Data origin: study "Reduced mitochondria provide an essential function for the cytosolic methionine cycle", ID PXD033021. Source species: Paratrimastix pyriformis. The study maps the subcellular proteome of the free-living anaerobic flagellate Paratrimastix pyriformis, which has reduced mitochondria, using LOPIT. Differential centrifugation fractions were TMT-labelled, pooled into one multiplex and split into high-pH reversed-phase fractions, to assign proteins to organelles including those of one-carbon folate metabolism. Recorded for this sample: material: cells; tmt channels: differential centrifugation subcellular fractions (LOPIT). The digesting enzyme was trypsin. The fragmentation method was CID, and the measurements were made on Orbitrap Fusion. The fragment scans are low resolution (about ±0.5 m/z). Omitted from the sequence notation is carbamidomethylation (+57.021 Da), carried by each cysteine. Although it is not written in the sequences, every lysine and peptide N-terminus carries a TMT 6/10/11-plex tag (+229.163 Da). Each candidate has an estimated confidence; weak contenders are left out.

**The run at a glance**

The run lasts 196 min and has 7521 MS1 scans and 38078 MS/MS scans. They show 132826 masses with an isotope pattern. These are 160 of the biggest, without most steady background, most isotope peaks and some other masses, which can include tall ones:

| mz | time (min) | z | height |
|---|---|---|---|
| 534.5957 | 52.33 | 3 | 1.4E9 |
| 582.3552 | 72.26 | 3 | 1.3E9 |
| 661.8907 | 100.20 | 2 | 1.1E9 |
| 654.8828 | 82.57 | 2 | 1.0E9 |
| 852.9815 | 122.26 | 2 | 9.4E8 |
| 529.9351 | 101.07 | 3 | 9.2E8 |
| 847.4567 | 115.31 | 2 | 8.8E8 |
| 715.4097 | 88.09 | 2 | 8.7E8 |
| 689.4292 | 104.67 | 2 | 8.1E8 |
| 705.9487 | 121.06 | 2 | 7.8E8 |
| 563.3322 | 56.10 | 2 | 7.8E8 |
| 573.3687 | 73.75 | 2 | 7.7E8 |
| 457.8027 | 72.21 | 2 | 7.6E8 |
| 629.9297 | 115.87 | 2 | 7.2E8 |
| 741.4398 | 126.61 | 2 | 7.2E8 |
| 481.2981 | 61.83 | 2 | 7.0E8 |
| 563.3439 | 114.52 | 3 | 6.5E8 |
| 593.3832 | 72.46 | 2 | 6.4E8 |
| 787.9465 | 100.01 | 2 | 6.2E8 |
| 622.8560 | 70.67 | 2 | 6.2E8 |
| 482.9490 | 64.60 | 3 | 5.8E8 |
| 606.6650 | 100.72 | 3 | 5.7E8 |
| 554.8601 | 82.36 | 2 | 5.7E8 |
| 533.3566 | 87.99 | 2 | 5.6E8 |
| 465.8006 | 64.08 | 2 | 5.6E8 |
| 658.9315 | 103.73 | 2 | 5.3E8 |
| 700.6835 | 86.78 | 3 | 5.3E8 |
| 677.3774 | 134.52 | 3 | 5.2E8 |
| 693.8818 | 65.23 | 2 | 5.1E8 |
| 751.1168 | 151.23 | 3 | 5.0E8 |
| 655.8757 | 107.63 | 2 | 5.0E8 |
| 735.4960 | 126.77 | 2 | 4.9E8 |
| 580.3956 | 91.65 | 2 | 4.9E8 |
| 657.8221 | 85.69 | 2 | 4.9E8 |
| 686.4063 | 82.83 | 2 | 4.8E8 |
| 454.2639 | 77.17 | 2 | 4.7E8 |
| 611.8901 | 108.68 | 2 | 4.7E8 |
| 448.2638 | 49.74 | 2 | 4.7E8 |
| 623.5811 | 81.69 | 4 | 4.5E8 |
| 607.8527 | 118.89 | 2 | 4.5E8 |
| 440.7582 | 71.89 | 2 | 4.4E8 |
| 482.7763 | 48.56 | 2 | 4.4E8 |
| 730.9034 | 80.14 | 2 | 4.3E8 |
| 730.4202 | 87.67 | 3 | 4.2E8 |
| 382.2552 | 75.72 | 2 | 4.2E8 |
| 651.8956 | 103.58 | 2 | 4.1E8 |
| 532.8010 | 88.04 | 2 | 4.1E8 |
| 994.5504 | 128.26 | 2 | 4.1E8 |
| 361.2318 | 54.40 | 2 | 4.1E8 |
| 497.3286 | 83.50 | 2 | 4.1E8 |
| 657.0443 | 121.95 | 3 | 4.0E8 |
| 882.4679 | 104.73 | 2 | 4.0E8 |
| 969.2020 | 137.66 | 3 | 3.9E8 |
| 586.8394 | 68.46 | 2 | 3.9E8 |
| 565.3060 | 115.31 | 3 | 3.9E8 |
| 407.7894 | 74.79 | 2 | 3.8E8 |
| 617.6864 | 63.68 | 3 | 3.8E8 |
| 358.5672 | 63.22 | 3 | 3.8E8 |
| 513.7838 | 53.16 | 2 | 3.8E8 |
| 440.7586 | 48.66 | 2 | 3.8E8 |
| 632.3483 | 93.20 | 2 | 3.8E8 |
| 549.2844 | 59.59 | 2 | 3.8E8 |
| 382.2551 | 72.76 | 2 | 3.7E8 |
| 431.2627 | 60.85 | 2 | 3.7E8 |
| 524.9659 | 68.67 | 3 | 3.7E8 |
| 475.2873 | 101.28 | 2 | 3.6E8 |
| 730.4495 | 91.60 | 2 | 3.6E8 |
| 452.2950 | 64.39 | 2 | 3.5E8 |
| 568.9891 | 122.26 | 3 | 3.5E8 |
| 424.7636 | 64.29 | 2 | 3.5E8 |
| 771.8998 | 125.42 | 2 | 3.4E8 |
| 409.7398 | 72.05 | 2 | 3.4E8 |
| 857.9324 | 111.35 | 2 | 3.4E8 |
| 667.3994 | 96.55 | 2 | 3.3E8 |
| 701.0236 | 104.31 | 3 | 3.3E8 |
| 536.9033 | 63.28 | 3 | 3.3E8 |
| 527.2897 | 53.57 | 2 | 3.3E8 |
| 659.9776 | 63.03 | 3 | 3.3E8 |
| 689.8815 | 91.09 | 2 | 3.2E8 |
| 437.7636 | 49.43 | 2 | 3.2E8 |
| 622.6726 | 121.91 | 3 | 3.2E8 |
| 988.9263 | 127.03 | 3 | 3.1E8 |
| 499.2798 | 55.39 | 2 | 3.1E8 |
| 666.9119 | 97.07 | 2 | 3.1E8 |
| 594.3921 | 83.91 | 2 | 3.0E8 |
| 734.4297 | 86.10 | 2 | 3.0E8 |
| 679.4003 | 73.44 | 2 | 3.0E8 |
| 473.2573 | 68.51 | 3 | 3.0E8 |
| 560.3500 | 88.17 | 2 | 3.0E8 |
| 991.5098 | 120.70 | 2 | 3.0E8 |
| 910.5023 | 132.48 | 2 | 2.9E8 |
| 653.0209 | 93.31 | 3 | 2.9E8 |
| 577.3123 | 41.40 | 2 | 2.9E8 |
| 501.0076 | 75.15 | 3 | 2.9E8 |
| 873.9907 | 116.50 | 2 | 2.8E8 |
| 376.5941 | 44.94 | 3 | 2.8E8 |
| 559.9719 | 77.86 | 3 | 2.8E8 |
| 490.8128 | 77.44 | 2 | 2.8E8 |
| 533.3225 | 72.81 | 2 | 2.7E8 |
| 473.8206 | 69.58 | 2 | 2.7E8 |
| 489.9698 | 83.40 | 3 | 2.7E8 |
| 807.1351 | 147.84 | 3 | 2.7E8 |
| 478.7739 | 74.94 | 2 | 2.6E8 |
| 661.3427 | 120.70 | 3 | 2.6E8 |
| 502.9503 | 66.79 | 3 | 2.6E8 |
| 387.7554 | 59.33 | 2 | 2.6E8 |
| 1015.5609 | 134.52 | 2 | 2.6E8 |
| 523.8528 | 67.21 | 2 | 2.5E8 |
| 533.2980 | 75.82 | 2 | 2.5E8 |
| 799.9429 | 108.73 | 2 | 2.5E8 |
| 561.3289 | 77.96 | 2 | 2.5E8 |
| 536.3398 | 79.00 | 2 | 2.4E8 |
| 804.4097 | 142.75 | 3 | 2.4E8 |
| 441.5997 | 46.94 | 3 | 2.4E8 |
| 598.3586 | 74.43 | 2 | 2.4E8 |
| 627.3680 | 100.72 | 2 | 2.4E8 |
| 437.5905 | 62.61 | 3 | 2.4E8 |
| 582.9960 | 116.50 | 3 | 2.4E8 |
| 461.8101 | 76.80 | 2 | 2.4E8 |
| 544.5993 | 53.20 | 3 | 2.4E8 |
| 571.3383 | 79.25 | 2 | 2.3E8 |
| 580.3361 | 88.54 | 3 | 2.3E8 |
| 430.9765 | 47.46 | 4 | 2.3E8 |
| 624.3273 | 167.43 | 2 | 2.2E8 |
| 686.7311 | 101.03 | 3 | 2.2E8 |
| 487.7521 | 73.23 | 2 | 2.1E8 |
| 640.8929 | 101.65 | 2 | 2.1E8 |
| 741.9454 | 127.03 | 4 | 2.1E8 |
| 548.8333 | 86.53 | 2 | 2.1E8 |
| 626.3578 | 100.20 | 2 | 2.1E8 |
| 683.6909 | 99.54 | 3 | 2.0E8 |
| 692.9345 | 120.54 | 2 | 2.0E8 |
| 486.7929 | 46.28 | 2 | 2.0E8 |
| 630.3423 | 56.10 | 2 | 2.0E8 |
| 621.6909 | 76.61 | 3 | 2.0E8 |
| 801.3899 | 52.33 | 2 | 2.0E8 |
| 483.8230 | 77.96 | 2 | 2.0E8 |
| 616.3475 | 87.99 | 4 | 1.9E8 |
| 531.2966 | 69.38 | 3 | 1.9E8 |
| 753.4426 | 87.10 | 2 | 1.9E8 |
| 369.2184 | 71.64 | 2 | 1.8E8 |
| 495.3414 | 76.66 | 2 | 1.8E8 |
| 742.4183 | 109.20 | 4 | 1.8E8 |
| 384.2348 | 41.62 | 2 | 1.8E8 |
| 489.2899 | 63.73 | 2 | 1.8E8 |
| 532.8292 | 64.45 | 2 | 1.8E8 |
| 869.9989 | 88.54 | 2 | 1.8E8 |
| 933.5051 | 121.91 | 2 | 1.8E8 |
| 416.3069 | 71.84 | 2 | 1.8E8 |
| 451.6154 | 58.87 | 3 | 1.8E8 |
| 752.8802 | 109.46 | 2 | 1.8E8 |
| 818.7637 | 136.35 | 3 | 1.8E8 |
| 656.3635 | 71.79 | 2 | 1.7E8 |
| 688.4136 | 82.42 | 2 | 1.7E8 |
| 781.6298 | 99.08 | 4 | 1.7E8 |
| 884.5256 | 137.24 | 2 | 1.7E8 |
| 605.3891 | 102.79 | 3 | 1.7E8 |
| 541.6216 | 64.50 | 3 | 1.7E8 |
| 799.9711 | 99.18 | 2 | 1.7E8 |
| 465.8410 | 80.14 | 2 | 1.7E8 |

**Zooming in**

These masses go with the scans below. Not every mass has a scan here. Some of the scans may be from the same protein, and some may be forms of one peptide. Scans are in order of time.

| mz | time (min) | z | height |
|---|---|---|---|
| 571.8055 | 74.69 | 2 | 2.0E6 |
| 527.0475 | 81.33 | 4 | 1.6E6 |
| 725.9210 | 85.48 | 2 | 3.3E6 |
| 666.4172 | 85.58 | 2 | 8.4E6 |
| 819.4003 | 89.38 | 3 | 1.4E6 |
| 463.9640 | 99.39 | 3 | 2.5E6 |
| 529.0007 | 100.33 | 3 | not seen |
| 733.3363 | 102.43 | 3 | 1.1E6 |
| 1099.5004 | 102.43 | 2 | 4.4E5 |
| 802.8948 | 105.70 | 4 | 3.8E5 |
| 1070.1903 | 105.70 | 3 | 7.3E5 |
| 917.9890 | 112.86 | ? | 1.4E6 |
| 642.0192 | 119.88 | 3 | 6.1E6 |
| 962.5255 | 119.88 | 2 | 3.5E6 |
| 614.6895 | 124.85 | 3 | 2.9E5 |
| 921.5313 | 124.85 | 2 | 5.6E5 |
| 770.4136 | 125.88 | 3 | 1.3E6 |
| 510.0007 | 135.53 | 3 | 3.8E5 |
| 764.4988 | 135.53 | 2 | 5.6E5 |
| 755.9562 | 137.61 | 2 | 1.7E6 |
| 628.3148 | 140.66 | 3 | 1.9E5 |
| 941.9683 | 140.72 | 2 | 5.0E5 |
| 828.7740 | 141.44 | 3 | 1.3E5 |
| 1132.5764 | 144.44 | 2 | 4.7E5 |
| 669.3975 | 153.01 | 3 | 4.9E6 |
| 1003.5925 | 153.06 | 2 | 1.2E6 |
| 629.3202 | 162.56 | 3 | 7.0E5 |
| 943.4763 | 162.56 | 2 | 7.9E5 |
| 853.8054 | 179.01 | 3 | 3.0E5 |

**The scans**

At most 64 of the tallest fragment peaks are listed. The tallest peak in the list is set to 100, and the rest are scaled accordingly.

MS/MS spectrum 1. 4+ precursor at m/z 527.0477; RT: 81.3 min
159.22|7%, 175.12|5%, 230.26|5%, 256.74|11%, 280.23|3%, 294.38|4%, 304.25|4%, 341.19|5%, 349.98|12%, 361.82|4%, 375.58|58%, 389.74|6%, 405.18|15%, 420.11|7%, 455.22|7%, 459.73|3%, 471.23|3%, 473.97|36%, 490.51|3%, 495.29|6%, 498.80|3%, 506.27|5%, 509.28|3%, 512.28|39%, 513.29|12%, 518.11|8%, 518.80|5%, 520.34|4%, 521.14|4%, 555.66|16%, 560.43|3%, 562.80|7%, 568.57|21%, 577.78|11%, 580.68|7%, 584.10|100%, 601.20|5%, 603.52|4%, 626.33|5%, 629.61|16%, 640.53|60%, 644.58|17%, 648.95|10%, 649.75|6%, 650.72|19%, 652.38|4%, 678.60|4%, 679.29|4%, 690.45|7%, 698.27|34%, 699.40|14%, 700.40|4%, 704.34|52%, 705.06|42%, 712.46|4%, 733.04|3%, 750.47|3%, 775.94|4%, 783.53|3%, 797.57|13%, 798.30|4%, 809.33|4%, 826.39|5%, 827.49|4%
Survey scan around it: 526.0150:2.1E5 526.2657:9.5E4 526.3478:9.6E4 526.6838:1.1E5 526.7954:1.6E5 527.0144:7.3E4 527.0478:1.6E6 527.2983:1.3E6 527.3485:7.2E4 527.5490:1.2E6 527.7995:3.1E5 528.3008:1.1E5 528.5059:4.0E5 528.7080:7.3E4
Annotated peaks:
159.22	immonium W
175.12	y_1
256.74	y_4(2+)
304.25	y_2
349.98	y_5(2+)
375.58	b_2(2+) or y_3
405.18	y_6-NH3(2+) or y_6-H2O(2+)
473.97	b_4(2+)
498.80	y_8(2+)
512.28	y_4
513.29	y_4+i
555.66	b_5(2+)
577.78	b_10(3+)
584.10	b_6(2+)
629.61	y_10(2+)
640.53	b_7(2+)
644.58	b_12(3+)
678.60	y_11(2+)
698.27	y_5
699.40	y_5+i
704.34	b_8(2+)
750.47	b_2
797.57	b_9(2+)
826.39	y_6
Candidate: KYPVYGLQWHAER
ID confidence: 99%
Other possibilities: none

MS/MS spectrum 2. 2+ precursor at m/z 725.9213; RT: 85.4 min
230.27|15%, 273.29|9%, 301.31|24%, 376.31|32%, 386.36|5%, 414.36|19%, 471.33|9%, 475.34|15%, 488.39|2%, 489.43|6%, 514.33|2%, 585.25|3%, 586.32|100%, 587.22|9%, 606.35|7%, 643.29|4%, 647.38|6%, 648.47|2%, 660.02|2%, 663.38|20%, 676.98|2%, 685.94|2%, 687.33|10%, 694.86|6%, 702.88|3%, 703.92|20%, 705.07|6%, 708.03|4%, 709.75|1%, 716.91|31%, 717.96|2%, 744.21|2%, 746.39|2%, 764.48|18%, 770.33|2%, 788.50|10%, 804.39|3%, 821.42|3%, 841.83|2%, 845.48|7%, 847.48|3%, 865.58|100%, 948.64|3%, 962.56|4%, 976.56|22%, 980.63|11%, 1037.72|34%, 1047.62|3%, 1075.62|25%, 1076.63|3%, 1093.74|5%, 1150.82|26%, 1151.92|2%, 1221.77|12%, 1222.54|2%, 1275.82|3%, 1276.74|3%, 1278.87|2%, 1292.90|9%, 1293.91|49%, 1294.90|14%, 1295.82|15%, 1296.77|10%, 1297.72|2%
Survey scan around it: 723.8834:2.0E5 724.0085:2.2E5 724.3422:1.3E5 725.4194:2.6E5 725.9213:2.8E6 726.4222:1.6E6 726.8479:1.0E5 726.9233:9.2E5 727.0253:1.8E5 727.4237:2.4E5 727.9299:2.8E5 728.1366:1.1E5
Annotated peaks:
273.29	a_1
301.31	b_1
376.31	y_1
471.33	y_2-H2O
489.43	y_2
586.32	b_4
587.22	b_4+i
716.91	prec-H2O(2+)
865.58	y_5
948.64	y_6-H2O
962.56	b_7
1047.62	a_8
1075.62	b_8
1076.63	b_8+i
1150.82	y_8
1151.92	y_8+i
Candidate: AALTM(ox)NDLK
ID confidence: 45%
Other possibilities: none

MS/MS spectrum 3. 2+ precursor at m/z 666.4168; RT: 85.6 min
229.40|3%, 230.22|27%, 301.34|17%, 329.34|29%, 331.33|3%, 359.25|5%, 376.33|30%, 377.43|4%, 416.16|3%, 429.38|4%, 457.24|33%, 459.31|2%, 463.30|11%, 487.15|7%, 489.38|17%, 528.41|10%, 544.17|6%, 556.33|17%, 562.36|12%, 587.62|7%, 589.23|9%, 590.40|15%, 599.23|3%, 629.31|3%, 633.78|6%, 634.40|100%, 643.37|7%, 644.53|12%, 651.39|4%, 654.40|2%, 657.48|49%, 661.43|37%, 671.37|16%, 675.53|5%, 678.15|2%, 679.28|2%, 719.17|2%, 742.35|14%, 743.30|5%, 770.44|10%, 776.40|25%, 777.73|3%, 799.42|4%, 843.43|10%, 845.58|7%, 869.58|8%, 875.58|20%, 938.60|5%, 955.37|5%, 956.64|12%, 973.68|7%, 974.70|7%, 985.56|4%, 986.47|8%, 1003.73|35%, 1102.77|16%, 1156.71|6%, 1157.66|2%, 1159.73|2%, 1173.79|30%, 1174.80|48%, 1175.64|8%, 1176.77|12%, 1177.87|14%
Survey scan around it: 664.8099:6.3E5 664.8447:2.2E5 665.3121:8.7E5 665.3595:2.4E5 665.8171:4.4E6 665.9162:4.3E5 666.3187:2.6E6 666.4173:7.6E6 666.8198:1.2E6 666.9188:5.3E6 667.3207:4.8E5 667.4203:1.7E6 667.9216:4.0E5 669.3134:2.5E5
Annotated peaks:
331.33	a_1
376.33	y_1
377.43	y_1+i
416.16	b_2
459.31	a_3
463.30	y_2
562.36	y_3
675.53	y_4
770.44	b_6
845.58	y_6
869.58	b_7
938.60	b_8-H2O
956.64	b_8
973.68	y_8
Candidate: EGAGLIVSK
ID confidence: 95%
Other possibilities: none

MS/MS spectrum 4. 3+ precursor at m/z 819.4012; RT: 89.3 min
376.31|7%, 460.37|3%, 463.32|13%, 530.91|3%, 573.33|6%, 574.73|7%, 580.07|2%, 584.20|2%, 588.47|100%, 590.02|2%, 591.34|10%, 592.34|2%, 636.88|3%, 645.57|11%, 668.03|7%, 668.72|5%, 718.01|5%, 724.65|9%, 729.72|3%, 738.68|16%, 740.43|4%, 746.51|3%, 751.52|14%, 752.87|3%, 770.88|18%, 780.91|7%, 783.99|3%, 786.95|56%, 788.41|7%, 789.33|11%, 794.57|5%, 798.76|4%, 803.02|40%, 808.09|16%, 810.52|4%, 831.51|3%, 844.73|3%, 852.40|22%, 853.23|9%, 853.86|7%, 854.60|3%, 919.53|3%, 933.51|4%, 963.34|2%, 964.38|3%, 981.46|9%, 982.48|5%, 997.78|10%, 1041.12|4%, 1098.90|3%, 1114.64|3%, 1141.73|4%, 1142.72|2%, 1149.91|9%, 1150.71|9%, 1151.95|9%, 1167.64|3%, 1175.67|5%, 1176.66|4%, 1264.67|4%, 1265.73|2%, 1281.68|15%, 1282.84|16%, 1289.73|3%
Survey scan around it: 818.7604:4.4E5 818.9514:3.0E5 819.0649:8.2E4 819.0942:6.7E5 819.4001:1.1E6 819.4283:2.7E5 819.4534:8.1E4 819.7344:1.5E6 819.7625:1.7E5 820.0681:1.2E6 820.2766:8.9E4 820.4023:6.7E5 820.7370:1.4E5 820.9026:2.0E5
Annotated peaks:
376.31	y_1
463.32	y_2
530.91	b_6(2+)
588.47	b_7(2+)
591.34	y_3
592.34	y_3+i
645.57	b_8(2+)
738.68	b_9(2+)
751.52	y_4
803.02	b_10(2+)
852.40	y_5
853.23	y_5+i
933.51	b_12(2+)
981.46	y_6
982.48	y_6+i
997.78	b_13(2+)
1041.12	b_14(2+)
1167.64	y_7
1175.67	b_7
1176.66	b_7+i
1281.68	y_8
1282.84	y_8+i
1289.73	b_8
Candidate: RSQWCLDNWETCQSK
ID confidence: 99%
Other possibilities: none

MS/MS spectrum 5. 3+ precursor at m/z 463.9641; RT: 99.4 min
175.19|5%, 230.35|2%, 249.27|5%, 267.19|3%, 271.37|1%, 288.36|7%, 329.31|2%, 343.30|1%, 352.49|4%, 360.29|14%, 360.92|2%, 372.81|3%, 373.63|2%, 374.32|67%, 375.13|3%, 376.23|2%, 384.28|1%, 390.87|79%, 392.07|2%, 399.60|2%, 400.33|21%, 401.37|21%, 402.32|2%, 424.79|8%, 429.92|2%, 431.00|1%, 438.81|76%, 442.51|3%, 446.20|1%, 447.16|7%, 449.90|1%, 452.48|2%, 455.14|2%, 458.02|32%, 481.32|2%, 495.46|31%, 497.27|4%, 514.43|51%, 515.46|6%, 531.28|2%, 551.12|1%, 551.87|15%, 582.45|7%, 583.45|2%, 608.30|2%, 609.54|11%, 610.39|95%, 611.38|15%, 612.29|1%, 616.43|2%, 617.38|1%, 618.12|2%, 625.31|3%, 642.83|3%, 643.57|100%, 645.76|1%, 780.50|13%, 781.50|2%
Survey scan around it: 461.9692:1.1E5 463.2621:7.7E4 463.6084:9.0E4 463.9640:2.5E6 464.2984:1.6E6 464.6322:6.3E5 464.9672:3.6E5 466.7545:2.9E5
Annotated peaks:
175.19	y_1
288.36	y_2
329.31	b_1
374.32	b_5(2+)
390.87	y_6(2+)
400.33	b_2
401.37	y_3
402.32	y_3+i
438.81	b_6(2+)
458.02	prec-H2O(3+)
495.46	b_7(2+)
514.43	y_4
515.46	y_4+i
531.28	y_9(2+)
551.87	b_8(2+)
582.45	a_4
610.39	b_4
611.38	b_4+i
643.57	y_5
780.50	y_6
781.50	y_6+i
Candidate: VAPLHELLLR
ID confidence: 99%
Other possibilities: none

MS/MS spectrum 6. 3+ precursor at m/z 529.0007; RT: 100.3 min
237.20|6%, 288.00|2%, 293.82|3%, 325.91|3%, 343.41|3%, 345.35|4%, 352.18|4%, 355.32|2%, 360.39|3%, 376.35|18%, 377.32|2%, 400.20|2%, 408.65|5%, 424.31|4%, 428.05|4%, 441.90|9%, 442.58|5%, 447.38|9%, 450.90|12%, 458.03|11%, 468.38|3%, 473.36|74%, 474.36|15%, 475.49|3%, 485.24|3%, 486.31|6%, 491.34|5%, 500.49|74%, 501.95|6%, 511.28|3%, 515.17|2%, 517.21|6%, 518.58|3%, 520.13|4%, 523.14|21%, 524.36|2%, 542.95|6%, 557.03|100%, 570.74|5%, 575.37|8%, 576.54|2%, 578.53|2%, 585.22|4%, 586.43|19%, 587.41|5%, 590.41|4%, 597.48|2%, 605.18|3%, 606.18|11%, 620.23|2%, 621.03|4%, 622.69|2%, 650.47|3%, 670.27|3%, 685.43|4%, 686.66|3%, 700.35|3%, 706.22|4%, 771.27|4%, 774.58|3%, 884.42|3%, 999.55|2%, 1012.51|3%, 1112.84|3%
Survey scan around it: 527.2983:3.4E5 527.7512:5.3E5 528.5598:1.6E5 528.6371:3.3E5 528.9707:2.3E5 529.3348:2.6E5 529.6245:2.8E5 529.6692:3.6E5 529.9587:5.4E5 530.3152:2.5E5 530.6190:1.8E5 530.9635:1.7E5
Annotated peaks:
376.35	y_1
377.32	y_1+i
424.31	b_2
441.90	b_6-H2O(2+)
450.90	b_6(2+)
468.38	y_6(2+)
473.36	y_2
474.36	y_2+i
500.49	b_7(2+)
523.14	prec-H2O(3+)
557.03	b_8(2+)
586.43	y_3
587.41	y_3+i
650.47	b_4
685.43	y_4
999.55	b_7
1112.84	b_8
Candidate: GHILSYVLPK
ID confidence: 99%
Other possibilities: none

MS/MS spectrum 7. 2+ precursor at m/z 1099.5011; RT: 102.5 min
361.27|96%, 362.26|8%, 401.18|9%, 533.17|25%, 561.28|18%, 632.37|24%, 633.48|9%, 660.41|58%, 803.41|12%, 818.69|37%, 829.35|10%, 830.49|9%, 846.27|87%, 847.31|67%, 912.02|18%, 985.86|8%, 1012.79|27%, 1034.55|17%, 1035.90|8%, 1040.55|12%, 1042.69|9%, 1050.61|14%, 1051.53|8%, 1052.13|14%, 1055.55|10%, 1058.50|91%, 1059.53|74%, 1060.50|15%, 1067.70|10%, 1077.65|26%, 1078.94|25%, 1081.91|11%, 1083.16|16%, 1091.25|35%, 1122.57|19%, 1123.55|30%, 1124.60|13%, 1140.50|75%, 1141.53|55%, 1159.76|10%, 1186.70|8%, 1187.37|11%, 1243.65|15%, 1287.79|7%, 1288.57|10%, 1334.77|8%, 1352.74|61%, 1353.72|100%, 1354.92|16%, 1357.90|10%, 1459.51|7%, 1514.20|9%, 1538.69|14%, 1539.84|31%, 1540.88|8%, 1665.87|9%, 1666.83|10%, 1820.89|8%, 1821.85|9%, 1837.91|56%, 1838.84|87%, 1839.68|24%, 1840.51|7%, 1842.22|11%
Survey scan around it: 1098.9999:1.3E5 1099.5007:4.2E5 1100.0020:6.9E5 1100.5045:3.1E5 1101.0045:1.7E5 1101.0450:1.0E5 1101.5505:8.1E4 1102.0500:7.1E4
Annotated peaks:
361.27	y_2
362.26	y_2+i
401.18	b_2
533.17	y_4 or a_3
561.28	b_3
632.37	a_4
660.41	b_4
829.35	b_5-NH3
846.27	b_5
1040.55	b_7-H2O
1058.50	b_7
1059.53	b_7+i
1122.57	y_9-H2O
1123.55	y_9-NH3
1124.60	y_9-NH3+i
1140.50	y_9
1141.53	y_9+i
1186.70	b_8
1287.79	b_9
1352.74	y_11
1538.69	y_12
1665.87	b_12
1666.83	b_12+i
1820.89	b_14-NH3
1821.85	b_14-NH3+i
1837.91	b_14
Candidate: GNCVWPDQTSYQGDWR
ID confidence: 99%
Other possibilities: none

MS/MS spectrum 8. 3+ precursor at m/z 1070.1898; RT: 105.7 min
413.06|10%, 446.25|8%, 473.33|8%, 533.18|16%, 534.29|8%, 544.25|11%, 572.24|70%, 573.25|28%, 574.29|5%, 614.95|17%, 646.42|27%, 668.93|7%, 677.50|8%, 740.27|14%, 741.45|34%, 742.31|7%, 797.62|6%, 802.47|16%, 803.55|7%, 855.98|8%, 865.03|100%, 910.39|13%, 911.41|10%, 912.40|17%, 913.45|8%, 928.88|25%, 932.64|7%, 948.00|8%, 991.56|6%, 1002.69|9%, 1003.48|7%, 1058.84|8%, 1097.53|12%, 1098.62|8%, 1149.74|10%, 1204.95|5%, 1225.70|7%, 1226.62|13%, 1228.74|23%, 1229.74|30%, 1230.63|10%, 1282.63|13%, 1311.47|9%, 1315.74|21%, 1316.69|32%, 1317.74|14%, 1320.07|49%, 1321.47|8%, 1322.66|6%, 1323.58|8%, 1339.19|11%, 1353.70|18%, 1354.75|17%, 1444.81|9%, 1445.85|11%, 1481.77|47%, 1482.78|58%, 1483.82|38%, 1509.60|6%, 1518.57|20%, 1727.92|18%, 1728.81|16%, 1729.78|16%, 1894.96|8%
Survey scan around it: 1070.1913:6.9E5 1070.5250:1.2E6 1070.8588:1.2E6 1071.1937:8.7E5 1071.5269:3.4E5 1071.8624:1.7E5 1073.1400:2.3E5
Annotated peaks:
446.25	y_4
473.33	b_3
572.24	b_4
573.25	b_4+i
614.95	y_12(2+)
646.42	y_6
677.50	b_12(2+)
741.45	b_13(2+)
797.62	b_7
802.47	y_8
803.55	y_8+i
912.40	b_8
913.45	b_8+i
928.88	y_18(2+)
1002.69	y_10
1097.53	b_10
1098.62	b_10+i
1225.70	b_11
1228.74	y_12
1315.74	y_13
1353.70	b_12
1354.75	b_12+i
1444.81	y_14
1481.77	b_13
1727.92	y_17
1728.81	y_17+i
Candidate: GEGVPAGDGQQQQPDAESPEAEGVLSSAIR
ID confidence: 99%
Other possibilities: none

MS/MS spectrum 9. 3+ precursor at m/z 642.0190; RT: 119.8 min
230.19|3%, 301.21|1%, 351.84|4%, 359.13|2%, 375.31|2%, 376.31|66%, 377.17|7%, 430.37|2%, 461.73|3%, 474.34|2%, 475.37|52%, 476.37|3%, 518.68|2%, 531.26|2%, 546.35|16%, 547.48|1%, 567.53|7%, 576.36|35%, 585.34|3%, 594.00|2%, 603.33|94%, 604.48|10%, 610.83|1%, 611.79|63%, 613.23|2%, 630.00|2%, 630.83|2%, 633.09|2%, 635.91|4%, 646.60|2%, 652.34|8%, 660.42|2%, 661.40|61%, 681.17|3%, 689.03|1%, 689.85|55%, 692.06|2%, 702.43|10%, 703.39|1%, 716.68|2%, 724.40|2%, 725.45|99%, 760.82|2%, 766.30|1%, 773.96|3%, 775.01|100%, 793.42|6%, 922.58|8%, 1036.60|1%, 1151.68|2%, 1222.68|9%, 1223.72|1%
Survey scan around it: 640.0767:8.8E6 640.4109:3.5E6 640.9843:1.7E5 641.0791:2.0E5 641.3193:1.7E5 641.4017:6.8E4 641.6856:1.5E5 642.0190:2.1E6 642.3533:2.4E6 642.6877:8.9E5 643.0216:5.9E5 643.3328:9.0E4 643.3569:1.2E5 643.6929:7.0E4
Annotated peaks:
351.84	y_5(2+)
376.31	y_1
377.17	y_1+i
430.37	b_2
475.37	y_2
476.37	y_2+i
518.68	b_7(2+)
531.26	b_3
546.35	y_3
547.48	y_3+i
567.53	b_8-H2O(2+)
576.36	b_8(2+)
585.34	y_4-H2O
603.33	y_4
604.48	y_4+i
611.79	b_9(2+)
652.34	b_10-H2O(2+)
661.40	b_10(2+)
689.85	b_11(2+)
702.43	y_5
703.39	y_5+i
725.45	b_12(2+)
775.01	b_13(2+)
793.42	b_5
922.58	b_6
1036.60	b_7
1151.68	b_8
1222.68	b_9
1223.72	b_9+i
Candidate: SLTDFENDAVGAVK
ID confidence: 99%
Other possibilities: none

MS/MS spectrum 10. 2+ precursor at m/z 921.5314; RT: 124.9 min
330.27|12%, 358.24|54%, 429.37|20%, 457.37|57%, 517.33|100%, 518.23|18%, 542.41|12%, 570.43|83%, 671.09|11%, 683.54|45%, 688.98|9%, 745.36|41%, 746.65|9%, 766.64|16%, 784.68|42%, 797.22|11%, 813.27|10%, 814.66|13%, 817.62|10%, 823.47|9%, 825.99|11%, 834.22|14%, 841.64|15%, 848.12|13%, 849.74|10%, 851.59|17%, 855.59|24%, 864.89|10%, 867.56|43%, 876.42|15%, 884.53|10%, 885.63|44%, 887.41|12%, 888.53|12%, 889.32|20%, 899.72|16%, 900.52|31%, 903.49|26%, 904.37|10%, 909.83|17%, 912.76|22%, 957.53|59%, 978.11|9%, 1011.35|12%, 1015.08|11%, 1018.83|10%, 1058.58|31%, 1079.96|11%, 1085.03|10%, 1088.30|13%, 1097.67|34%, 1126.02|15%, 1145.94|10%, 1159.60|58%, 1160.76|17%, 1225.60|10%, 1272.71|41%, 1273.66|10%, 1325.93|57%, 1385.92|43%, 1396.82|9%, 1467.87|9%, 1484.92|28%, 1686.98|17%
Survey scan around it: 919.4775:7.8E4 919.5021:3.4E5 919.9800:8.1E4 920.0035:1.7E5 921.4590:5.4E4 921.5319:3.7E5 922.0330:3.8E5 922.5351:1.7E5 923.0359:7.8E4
Annotated peaks:
330.27	a_1
358.24	b_1
429.37	a_2
457.37	b_2
517.33	y_5
518.23	y_5+i
542.41	a_3
570.43	b_3
683.54	b_4
745.36	y_7
766.64	b_5-H2O
784.68	b_5
867.56	b_6-H2O
885.63	b_6
912.76	prec-H2O(2+)
957.53	y_9
1058.58	y_10
1097.67	b_8
1159.60	y_11
1160.76	y_11+i
1272.71	y_12
1273.66	y_12+i
1325.93	b_10
1385.92	y_13
1396.82	b_11
1467.87	b_12
1484.92	y_14
Candidate: QVLLTTPDLDAAISR
ID confidence: 99%
Other possibilities: none

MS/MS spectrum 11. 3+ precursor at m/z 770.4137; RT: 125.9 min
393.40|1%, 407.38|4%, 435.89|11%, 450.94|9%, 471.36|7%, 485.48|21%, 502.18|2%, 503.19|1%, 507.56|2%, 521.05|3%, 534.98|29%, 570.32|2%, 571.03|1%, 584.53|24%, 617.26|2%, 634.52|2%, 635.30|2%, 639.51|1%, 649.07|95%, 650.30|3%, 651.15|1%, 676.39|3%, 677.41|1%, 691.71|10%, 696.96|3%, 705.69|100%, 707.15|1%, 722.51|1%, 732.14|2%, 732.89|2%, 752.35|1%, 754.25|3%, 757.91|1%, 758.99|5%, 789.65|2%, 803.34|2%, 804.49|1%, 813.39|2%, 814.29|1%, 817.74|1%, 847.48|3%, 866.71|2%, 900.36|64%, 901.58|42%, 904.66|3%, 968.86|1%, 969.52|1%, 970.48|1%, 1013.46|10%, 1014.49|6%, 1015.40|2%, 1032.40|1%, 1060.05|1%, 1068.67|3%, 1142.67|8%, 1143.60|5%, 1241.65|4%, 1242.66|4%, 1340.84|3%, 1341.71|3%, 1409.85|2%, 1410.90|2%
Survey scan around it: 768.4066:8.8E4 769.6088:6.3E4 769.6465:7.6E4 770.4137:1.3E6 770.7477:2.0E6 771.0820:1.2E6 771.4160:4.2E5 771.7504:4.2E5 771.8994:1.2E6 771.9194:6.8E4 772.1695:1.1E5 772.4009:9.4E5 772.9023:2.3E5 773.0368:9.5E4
Annotated peaks:
407.38	b_4(2+)
435.89	b_5(2+)
450.94	y_8(2+)
485.48	b_6(2+)
507.56	y_9(2+)
534.98	b_7(2+)
584.53	b_8(2+)
617.26	y_5
649.07	b_9(2+)
676.39	b_3
677.41	b_3+i
705.69	b_10(2+)
789.65	b_12(2+)
803.34	y_7
804.49	y_7+i
813.39	b_4
814.29	b_4+i
900.36	y_8
904.66	b_14(2+)
1013.46	y_9
1014.49	y_9+i
1068.67	b_7
1142.67	y_10
1143.60	y_10+i
1241.65	y_11
1409.85	b_10
Candidate: WLFHGVVVELPADDQQAR
ID confidence: 99%
Other possibilities: none

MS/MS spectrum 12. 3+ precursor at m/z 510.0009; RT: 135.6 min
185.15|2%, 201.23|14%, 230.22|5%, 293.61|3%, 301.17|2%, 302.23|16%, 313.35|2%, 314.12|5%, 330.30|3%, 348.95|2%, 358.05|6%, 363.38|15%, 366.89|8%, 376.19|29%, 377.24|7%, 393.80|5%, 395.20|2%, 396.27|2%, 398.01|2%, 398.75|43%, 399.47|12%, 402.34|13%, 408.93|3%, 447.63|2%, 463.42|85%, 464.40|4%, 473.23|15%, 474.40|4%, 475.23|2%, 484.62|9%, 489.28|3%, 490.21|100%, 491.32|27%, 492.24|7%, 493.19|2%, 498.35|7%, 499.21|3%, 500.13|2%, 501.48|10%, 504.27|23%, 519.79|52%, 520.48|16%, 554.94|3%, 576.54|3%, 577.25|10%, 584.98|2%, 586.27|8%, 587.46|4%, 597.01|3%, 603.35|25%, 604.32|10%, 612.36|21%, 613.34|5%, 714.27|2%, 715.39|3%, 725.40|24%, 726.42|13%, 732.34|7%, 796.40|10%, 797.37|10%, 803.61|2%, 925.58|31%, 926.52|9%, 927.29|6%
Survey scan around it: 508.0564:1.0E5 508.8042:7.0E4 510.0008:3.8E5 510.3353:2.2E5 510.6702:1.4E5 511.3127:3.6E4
Annotated peaks:
301.17	a_1
302.23	y_3(2+)
363.38	b_5(2+)
366.89	y_4(2+)
376.19	y_1
377.24	y_1+i
398.75	b_6(2+)
402.34	y_5(2+)
463.42	b_7(2+)
473.23	y_2-NH3
474.40	y_2-NH3+i
490.21	y_2
491.32	y_2+i
504.27	prec-H2O(3+)
519.79	b_8(2+)
577.25	b_9(2+)
586.27	y_3-NH3
587.46	y_3-NH3+i
603.35	y_3
604.32	y_3+i
612.36	b_4
613.34	b_4+i
715.39	y_4-NH3
725.40	b_5
726.42	b_5+i
732.34	y_4
796.40	b_6
925.58	b_7
926.52	b_7+i
Candidate: VLGIIAEINK
ID confidence: 99%
Other possibilities: none

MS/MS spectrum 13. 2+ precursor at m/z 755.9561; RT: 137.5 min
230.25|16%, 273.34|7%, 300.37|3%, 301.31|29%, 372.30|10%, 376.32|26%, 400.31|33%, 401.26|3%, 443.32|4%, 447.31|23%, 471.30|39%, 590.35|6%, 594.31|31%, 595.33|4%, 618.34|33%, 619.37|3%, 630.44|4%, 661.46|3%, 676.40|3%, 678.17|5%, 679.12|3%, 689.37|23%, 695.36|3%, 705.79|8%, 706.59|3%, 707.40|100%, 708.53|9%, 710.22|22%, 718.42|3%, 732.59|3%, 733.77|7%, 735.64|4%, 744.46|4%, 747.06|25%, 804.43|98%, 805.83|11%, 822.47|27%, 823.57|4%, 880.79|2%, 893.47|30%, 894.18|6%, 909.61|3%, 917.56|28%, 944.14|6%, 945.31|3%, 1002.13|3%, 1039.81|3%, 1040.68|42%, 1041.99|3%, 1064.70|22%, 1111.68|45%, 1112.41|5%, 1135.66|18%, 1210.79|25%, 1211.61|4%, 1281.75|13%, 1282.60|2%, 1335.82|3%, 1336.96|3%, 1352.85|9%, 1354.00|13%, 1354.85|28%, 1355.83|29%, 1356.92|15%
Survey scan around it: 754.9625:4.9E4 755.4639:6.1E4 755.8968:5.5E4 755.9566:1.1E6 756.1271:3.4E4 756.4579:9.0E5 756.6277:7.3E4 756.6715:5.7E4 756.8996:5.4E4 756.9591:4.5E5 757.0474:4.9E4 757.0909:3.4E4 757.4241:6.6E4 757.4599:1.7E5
Annotated peaks:
273.34	a_1
301.31	b_1
372.30	a_2
376.32	y_1
400.31	b_2
401.26	b_2+i
443.32	a_3
447.31	y_2
471.30	b_3
590.35	a_4
594.31	y_3
595.33	y_3+i
618.34	b_4
619.37	b_4+i
661.46	a_5
689.37	b_5 or y_4-H2O
707.40	y_4
708.53	y_4+i
747.06	prec-H2O(2+)
804.43	b_6
822.47	y_5
823.57	y_5+i
893.47	y_6
917.56	b_7
1040.68	y_7
1064.70	b_8
1111.68	y_8
1135.66	b_9
1210.79	y_9
1211.61	y_9+i
Candidate: AVAFADLFAK
ID confidence: 99%
Other possibilities: none

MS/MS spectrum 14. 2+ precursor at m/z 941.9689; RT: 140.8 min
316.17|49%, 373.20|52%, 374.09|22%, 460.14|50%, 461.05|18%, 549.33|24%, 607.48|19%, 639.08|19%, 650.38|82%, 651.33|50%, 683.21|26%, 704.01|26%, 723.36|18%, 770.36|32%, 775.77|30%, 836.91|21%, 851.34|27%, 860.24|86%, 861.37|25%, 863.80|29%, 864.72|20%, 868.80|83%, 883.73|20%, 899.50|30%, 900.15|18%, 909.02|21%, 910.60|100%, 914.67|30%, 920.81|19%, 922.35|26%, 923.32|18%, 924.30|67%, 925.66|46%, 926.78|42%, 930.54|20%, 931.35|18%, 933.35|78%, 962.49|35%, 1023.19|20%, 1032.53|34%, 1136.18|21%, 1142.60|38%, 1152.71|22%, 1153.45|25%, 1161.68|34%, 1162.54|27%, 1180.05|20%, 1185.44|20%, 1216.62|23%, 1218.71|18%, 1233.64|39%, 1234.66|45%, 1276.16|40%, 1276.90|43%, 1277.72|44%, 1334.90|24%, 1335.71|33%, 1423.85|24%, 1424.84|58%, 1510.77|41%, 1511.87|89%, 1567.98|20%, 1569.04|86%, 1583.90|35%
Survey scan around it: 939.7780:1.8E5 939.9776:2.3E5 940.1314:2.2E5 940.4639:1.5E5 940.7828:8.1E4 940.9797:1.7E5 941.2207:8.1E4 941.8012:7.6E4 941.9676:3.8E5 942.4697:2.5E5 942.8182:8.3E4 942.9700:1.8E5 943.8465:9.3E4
Annotated peaks:
316.17	y_3
373.20	y_4
460.14	y_5
461.05	y_5+i
549.33	b_3
607.48	y_6
650.38	b_4
851.34	y_8
922.35	y_9
923.32	y_9+i
933.35	prec-H2O(2+)
1023.19	y_10
1032.53	b_8
1161.68	b_9
1162.54	b_9+i
1216.62	y_12-NH3
1233.64	y_12
1423.85	b_11
1510.77	b_12
1567.98	b_13
Candidate: ATFTPLTAQ(deam)DFSGPAE
ID confidence: 98%
Other possibilities: none

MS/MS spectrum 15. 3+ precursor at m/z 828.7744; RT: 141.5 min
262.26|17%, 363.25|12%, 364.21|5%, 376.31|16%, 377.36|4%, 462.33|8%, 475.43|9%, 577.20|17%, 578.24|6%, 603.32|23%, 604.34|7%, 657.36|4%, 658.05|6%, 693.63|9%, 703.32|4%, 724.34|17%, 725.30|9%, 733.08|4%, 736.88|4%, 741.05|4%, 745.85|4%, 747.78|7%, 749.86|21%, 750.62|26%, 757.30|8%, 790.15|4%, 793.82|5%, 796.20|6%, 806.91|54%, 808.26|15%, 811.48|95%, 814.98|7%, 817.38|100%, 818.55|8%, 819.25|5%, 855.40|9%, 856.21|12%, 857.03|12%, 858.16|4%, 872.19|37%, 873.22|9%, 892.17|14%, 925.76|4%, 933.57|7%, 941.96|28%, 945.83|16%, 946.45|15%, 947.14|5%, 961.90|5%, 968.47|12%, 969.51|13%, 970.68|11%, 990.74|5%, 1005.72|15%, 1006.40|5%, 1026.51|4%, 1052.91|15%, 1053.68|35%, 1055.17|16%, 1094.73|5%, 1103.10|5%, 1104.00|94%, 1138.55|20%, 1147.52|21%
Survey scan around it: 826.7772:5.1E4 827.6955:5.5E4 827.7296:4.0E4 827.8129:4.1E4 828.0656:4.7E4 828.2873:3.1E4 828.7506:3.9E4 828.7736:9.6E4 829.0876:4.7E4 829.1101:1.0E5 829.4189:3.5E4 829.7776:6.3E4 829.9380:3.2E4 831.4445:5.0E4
Compared with scan 9, this peptide measures about 560.27 Da heavier. Shared peaks include scan 9's y_1, y_2 and y_4. Moved by the same mass, divided by the ion's charge: scan 9's b_2 to 990.74 (b_7 here), b_8(2+) to 856.21 (b_13(2+) here), b_9(2+) to 892.17 (b_14(2+) here), b_10(2+) to 941.96 (b_15(2+) here), b_12(2+) to 1005.72 (b_17(2+) here).
Annotated peaks:
376.31	y_1
377.36	y_1+i
475.43	y_2
603.32	y_4
604.34	y_4+i
703.32	b_4
856.21	b_13(2+)
892.17	b_14(2+)
941.96	b_15(2+)
990.74	b_7
1005.72	b_17(2+)
1055.17	b_18(2+) or y_18-H2O(2+)
Candidate: QMTISSLTDFENDAVGAVK
ID confidence: 90%
Other possibilities: none

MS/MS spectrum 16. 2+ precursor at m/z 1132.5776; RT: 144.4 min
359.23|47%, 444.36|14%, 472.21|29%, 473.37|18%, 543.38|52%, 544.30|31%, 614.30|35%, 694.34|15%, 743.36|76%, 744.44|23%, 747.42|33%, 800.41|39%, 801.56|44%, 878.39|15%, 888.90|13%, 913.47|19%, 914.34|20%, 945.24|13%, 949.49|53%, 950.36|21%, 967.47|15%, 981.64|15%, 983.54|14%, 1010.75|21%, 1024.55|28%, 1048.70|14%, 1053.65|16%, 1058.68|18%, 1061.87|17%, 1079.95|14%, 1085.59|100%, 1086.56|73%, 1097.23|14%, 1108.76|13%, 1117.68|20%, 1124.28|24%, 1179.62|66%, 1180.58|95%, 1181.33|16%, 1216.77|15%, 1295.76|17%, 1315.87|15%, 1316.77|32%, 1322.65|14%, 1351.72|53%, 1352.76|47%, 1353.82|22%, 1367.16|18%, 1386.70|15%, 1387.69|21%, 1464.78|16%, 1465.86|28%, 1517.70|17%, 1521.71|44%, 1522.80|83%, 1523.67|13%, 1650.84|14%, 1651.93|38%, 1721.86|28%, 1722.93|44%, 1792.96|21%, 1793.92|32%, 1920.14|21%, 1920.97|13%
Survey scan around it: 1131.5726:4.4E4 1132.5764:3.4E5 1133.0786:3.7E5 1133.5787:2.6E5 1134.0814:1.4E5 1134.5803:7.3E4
Annotated peaks:
359.23	b_1
444.36	a_2
472.21	b_2
543.38	b_3
614.30	b_4
743.36	b_5
744.44	b_5+i
747.42	y_7
800.41	b_6
878.39	y_8
913.47	b_7
949.49	y_9
950.36	y_9+i
1048.70	y_10
1085.59	b_9
1086.56	b_9+i
1179.62	y_11
1216.77	b_10
1351.72	y_13
1352.76	y_13+i
1386.70	b_12
1464.78	y_14
1517.70	b_13
1521.71	y_15
1650.84	y_16
1721.86	y_17
1792.96	y_18
Candidate: ELAAEGLGDMVAMSSVEGLR
ID confidence: 99%
Other possibilities: none

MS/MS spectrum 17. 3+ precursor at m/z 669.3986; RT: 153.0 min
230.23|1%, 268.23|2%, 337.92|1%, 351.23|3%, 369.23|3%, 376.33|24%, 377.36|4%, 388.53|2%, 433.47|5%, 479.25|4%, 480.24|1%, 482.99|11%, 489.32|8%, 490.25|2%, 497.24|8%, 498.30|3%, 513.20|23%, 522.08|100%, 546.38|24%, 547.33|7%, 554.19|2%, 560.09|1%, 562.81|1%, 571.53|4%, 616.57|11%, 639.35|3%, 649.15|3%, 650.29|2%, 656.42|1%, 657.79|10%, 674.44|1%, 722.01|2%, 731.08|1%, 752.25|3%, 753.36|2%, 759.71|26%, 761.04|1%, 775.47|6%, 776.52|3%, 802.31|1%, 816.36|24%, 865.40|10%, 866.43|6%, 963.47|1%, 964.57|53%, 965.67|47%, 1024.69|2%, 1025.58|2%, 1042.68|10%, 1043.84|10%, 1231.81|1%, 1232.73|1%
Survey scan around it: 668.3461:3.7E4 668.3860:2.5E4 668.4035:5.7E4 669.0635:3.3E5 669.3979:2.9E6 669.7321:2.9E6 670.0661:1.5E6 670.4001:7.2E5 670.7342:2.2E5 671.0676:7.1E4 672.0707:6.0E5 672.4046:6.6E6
Annotated peaks:
376.33	y_1
377.36	y_1+i
388.53	y_5(2+)
482.99	b_6(2+)
489.32	y_2
490.25	y_2+i
513.20	y_8-H2O(2+) or y_8-NH3(2+)
522.08	y_8(2+)
546.38	y_3
547.33	y_3+i
571.53	y_9(2+)
616.57	b_9(2+)
639.35	b_3
657.79	b_10-H2O(2+)
674.44	y_4
752.25	b_4
753.36	b_4+i
759.71	b_12(2+)
775.47	y_5
776.52	y_5+i
816.36	b_13(2+)
865.40	b_5
866.43	b_5+i
964.57	b_6
1042.68	y_8
Candidate: YMDLLVPGLTQGLK
ID confidence: 99%
Other possibilities: none

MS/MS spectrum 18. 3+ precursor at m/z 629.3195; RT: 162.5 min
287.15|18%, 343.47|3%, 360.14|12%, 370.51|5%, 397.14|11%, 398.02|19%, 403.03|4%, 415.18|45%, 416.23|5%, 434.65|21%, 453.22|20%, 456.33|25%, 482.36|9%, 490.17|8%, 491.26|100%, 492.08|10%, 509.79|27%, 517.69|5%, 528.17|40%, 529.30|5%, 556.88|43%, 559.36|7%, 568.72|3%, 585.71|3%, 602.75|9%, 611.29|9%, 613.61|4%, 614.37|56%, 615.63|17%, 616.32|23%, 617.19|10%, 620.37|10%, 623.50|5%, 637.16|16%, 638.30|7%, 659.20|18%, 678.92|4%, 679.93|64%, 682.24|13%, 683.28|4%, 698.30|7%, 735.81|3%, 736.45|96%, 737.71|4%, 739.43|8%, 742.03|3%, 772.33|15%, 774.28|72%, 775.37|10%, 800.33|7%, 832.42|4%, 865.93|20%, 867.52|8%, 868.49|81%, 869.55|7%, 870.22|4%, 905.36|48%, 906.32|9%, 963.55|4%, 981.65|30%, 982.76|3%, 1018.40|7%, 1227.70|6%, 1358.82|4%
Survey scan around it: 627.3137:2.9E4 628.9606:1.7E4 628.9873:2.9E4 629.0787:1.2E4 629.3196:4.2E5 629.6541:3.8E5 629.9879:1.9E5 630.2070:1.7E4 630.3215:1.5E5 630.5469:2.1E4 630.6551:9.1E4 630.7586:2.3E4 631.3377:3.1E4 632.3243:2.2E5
Annotated peaks:
287.15	y_2
397.14	y_3-H2O
415.18	y_3
416.23	y_3+i
453.22	y_7(2+)
456.33	b_2
482.36	b_7-H2O(2+)
491.26	b_7(2+)
509.79	y_8(2+)
528.17	y_4
529.30	y_4+i
556.88	b_8(2+)
602.75	y_10(2+)
614.37	b_9(2+)
623.50	prec-H2O(3+)
659.20	y_5
679.93	b_10(2+)
736.45	b_11(2+)
739.43	b_5
772.33	y_13(2+)
774.28	y_6
775.37	y_6+i
800.33	b_12(2+)
865.93	b_13(2+)
868.49	b_6
869.55	b_6+i
905.36	y_7
906.32	y_7+i
963.55	b_7-H2O
981.65	b_7
982.76	b_7+i
1018.40	y_8
1227.70	b_9
1358.82	b_10
Candidate: ILPEGELMDMLQMH
ID confidence: 99%
Other possibilities: none

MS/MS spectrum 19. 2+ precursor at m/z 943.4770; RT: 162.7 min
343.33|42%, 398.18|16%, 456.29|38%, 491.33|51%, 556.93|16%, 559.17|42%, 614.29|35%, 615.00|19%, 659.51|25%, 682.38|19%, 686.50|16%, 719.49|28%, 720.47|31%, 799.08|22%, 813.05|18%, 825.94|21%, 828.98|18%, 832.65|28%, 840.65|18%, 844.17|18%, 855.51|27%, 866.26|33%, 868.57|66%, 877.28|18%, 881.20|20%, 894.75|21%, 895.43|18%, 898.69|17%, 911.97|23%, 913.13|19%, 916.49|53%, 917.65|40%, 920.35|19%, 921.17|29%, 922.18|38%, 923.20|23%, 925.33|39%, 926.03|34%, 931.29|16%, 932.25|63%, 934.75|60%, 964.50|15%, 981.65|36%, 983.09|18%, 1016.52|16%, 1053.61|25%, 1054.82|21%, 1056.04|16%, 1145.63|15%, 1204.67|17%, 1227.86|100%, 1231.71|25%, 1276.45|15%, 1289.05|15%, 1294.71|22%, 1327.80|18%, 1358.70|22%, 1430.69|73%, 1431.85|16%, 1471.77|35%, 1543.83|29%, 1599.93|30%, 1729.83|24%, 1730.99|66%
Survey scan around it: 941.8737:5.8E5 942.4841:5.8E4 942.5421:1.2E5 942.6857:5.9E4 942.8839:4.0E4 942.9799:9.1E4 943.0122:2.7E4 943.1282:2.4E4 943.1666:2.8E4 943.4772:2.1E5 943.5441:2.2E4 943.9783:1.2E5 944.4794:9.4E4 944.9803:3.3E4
The same neutral mass as scan 18, in a different charge state and at about the same time. Recurring here: that scan's b_2, b_6, b_7, b_9, b_10 and y_5.
Annotated peaks:
343.33	b_1
398.18	y_3-NH3
456.29	b_2
659.51	y_5
682.38	b_4
840.65	a_6
868.57	b_6
934.75	prec-H2O(2+)
981.65	b_7
1204.67	y_10
1227.86	b_9
1358.70	b_10
1430.69	y_12
1431.85	y_12+i
1471.77	b_11
1543.83	y_13
1599.93	b_12
1730.99	b_13
Candidate: ILPEGELMDMLQMH
ID confidence: 99%
Other possibilities: none

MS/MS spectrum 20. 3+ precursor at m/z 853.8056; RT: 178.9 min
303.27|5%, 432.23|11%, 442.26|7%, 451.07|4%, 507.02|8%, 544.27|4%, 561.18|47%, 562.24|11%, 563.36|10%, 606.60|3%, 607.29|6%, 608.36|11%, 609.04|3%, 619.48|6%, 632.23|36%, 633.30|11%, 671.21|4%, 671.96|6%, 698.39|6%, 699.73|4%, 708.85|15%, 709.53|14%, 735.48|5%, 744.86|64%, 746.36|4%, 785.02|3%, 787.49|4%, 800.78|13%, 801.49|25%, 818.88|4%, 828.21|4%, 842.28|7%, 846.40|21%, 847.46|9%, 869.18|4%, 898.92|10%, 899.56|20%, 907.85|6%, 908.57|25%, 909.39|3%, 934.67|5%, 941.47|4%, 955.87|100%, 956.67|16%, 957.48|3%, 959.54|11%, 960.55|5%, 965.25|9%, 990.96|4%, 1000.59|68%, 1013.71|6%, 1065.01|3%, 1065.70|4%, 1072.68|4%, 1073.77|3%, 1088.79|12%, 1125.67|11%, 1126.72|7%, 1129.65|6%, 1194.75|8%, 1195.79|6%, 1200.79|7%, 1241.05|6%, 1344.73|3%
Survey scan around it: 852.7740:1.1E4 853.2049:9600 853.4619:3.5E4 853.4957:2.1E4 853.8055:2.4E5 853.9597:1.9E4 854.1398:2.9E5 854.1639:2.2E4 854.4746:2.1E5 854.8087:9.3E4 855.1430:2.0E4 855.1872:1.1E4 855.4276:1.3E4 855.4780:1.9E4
Annotated peaks:
303.27	y_2
432.23	y_3
507.02	b_9(2+)
544.27	y_4-NH3
561.18	y_4
562.24	y_4+i
632.23	y_5
633.30	y_5+i
698.39	b_6
708.85	b_13(2+) or y_13-H2O(2+)
735.48	b_14-H2O(2+)
744.86	b_14(2+)
800.78	b_15(2+) or y_15-H2O(2+)
846.40	y_7
847.46	y_7+i
898.92	b_17-H2O(2+)
955.87	b_18-H2O(2+)
959.54	y_8
960.55	y_8+i
1072.68	y_9
1073.77	y_9+i
1125.67	b_10
1126.72	b_10+i
1194.75	b_11-H2O
1195.79	b_11-H2O+i
1200.79	y_11
Candidate: AGLAGVQDALSFGALLTLAEEQR
ID confidence: 99%
Other possibilities: none

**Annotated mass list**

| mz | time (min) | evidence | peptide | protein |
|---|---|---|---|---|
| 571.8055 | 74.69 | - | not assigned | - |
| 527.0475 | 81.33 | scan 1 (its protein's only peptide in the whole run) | KYPVYGLQWHAER | folate gamma-glutamyl hydrolase (A0ABQ8UBF3) (rests on one peptide) |
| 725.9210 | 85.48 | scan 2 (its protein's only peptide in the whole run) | AALTM(ox)NDLK (only a guess) | Calcineurin-like phosphoesterase domain-containing protein (A0ABQ8U123), if the peptide is right (rests on one peptide) |
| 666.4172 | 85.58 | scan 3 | EGAGLIVSK | MORN motif protein (A0ABQ8UNL6) |
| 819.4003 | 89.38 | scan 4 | RSQWCLDNWETCQSK | Uncharacterized protein (A0ABQ8UHC5) |
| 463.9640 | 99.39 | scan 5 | VAPLHELLLR | Uncharacterized protein (A0ABQ8UHC5) |
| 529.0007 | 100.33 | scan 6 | GHILSYVLPK | Stalled ribosome sensor GCN1-like HEAT repeats region domain-containing protein (A0ABQ8UUW6) |
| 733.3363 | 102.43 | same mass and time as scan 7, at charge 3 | GNCVWPDQTSYQGDWR | MORN motif protein (A0ABQ8UNL6) |
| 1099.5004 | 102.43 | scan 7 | GNCVWPDQTSYQGDWR | MORN motif protein (A0ABQ8UNL6) |
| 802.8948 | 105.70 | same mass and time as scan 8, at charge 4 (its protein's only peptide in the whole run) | GEGVPAGDGQQQQPDAESPEAEGVLSSAIR | tRNA (guanine(26)-N(2))-dimethyltransferase (A0ABQ8UWD1) (rests on one peptide) |
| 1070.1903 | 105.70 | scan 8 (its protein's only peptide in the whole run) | GEGVPAGDGQQQQPDAESPEAEGVLSSAIR | tRNA (guanine(26)-N(2))-dimethyltransferase (A0ABQ8UWD1) (rests on one peptide) |
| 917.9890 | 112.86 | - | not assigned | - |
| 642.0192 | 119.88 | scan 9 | SLTDFENDAVGAVK | Uncharacterized protein (A0ABQ8UHC5) |
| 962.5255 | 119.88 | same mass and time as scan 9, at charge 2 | SLTDFENDAVGAVK | Uncharacterized protein (A0ABQ8UHC5) |
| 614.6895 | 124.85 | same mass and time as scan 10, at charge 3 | QVLLTTPDLDAAISR | CUE domain-containing protein (A0ABQ8UIP9) |
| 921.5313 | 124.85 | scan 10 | QVLLTTPDLDAAISR | CUE domain-containing protein (A0ABQ8UIP9) |
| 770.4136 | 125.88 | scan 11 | WLFHGVVVELPADDQQAR | CUE domain-containing protein (A0ABQ8UIP9) |
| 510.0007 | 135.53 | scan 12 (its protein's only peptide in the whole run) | VLGIIAEINK | Uncharacterized protein (A0ABQ8UCD9) (rests on one peptide) |
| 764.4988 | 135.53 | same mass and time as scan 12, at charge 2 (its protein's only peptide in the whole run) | VLGIIAEINK | Uncharacterized protein (A0ABQ8UCD9) (rests on one peptide) |
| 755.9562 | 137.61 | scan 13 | AVAFADLFAK | CUE domain-containing protein (A0ABQ8UIP9) |
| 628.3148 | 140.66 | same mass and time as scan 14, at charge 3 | ATFTPLTAQ(deam)DFSGPAE | Uncharacterized protein (A0ABQ8UHC5) |
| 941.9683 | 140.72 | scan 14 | ATFTPLTAQ(deam)DFSGPAE | Uncharacterized protein (A0ABQ8UHC5) |
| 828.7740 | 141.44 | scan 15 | QMTISSLTDFENDAVGAVK | Uncharacterized protein (A0ABQ8UHC5) |
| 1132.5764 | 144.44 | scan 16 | ELAAEGLGDMVAMSSVEGLR | Stalled ribosome sensor GCN1-like HEAT repeats region domain-containing protein (A0ABQ8UUW6) |
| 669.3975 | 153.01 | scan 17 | YMDLLVPGLTQGLK | Stalled ribosome sensor GCN1-like HEAT repeats region domain-containing protein (A0ABQ8UUW6) |
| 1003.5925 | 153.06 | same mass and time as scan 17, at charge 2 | YMDLLVPGLTQGLK | Stalled ribosome sensor GCN1-like HEAT repeats region domain-containing protein (A0ABQ8UUW6) |
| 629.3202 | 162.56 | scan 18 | ILPEGELMDMLQMH | Stalled ribosome sensor GCN1-like HEAT repeats region domain-containing protein (A0ABQ8UUW6) |
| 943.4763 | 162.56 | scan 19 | ILPEGELMDMLQMH | Stalled ribosome sensor GCN1-like HEAT repeats region domain-containing protein (A0ABQ8UUW6) |
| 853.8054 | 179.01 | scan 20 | AGLAGVQDALSFGALLTLAEEQR | CUE domain-containing protein (A0ABQ8UIP9) |

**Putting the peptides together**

- Scans 3 and 7: 2 peptides of MORN motif protein (PAPYR_3775, A0ABQ8UNL6). These scans cover residues 363-371 and 684-699 of its 777 residues.
- Scans 4, 5, 9, 14 and 15: 5 peptides of Uncharacterized protein (PAPYR_6508, A0ABQ8UHC5). These scans cover residues 127-160, 326-335 and 441-456 of its 456 residues.
- Scans 6, 16, 17, 18 and 19: 4 peptides of Stalled ribosome sensor GCN1-like HEAT repeats region domain-containing protein (PAPYR_2126, A0ABQ8UUW6). These scans cover residues 379-388, 594-613, 781-794 and 963-976 of its 1049 residues.
- Scans 10, 11, 13 and 20: 4 peptides of CUE domain-containing protein (PAPYR_6616, A0ABQ8UIP9). These scans cover residues 37-51, 247-256, 536-553 and 803-825 of its 923 residues.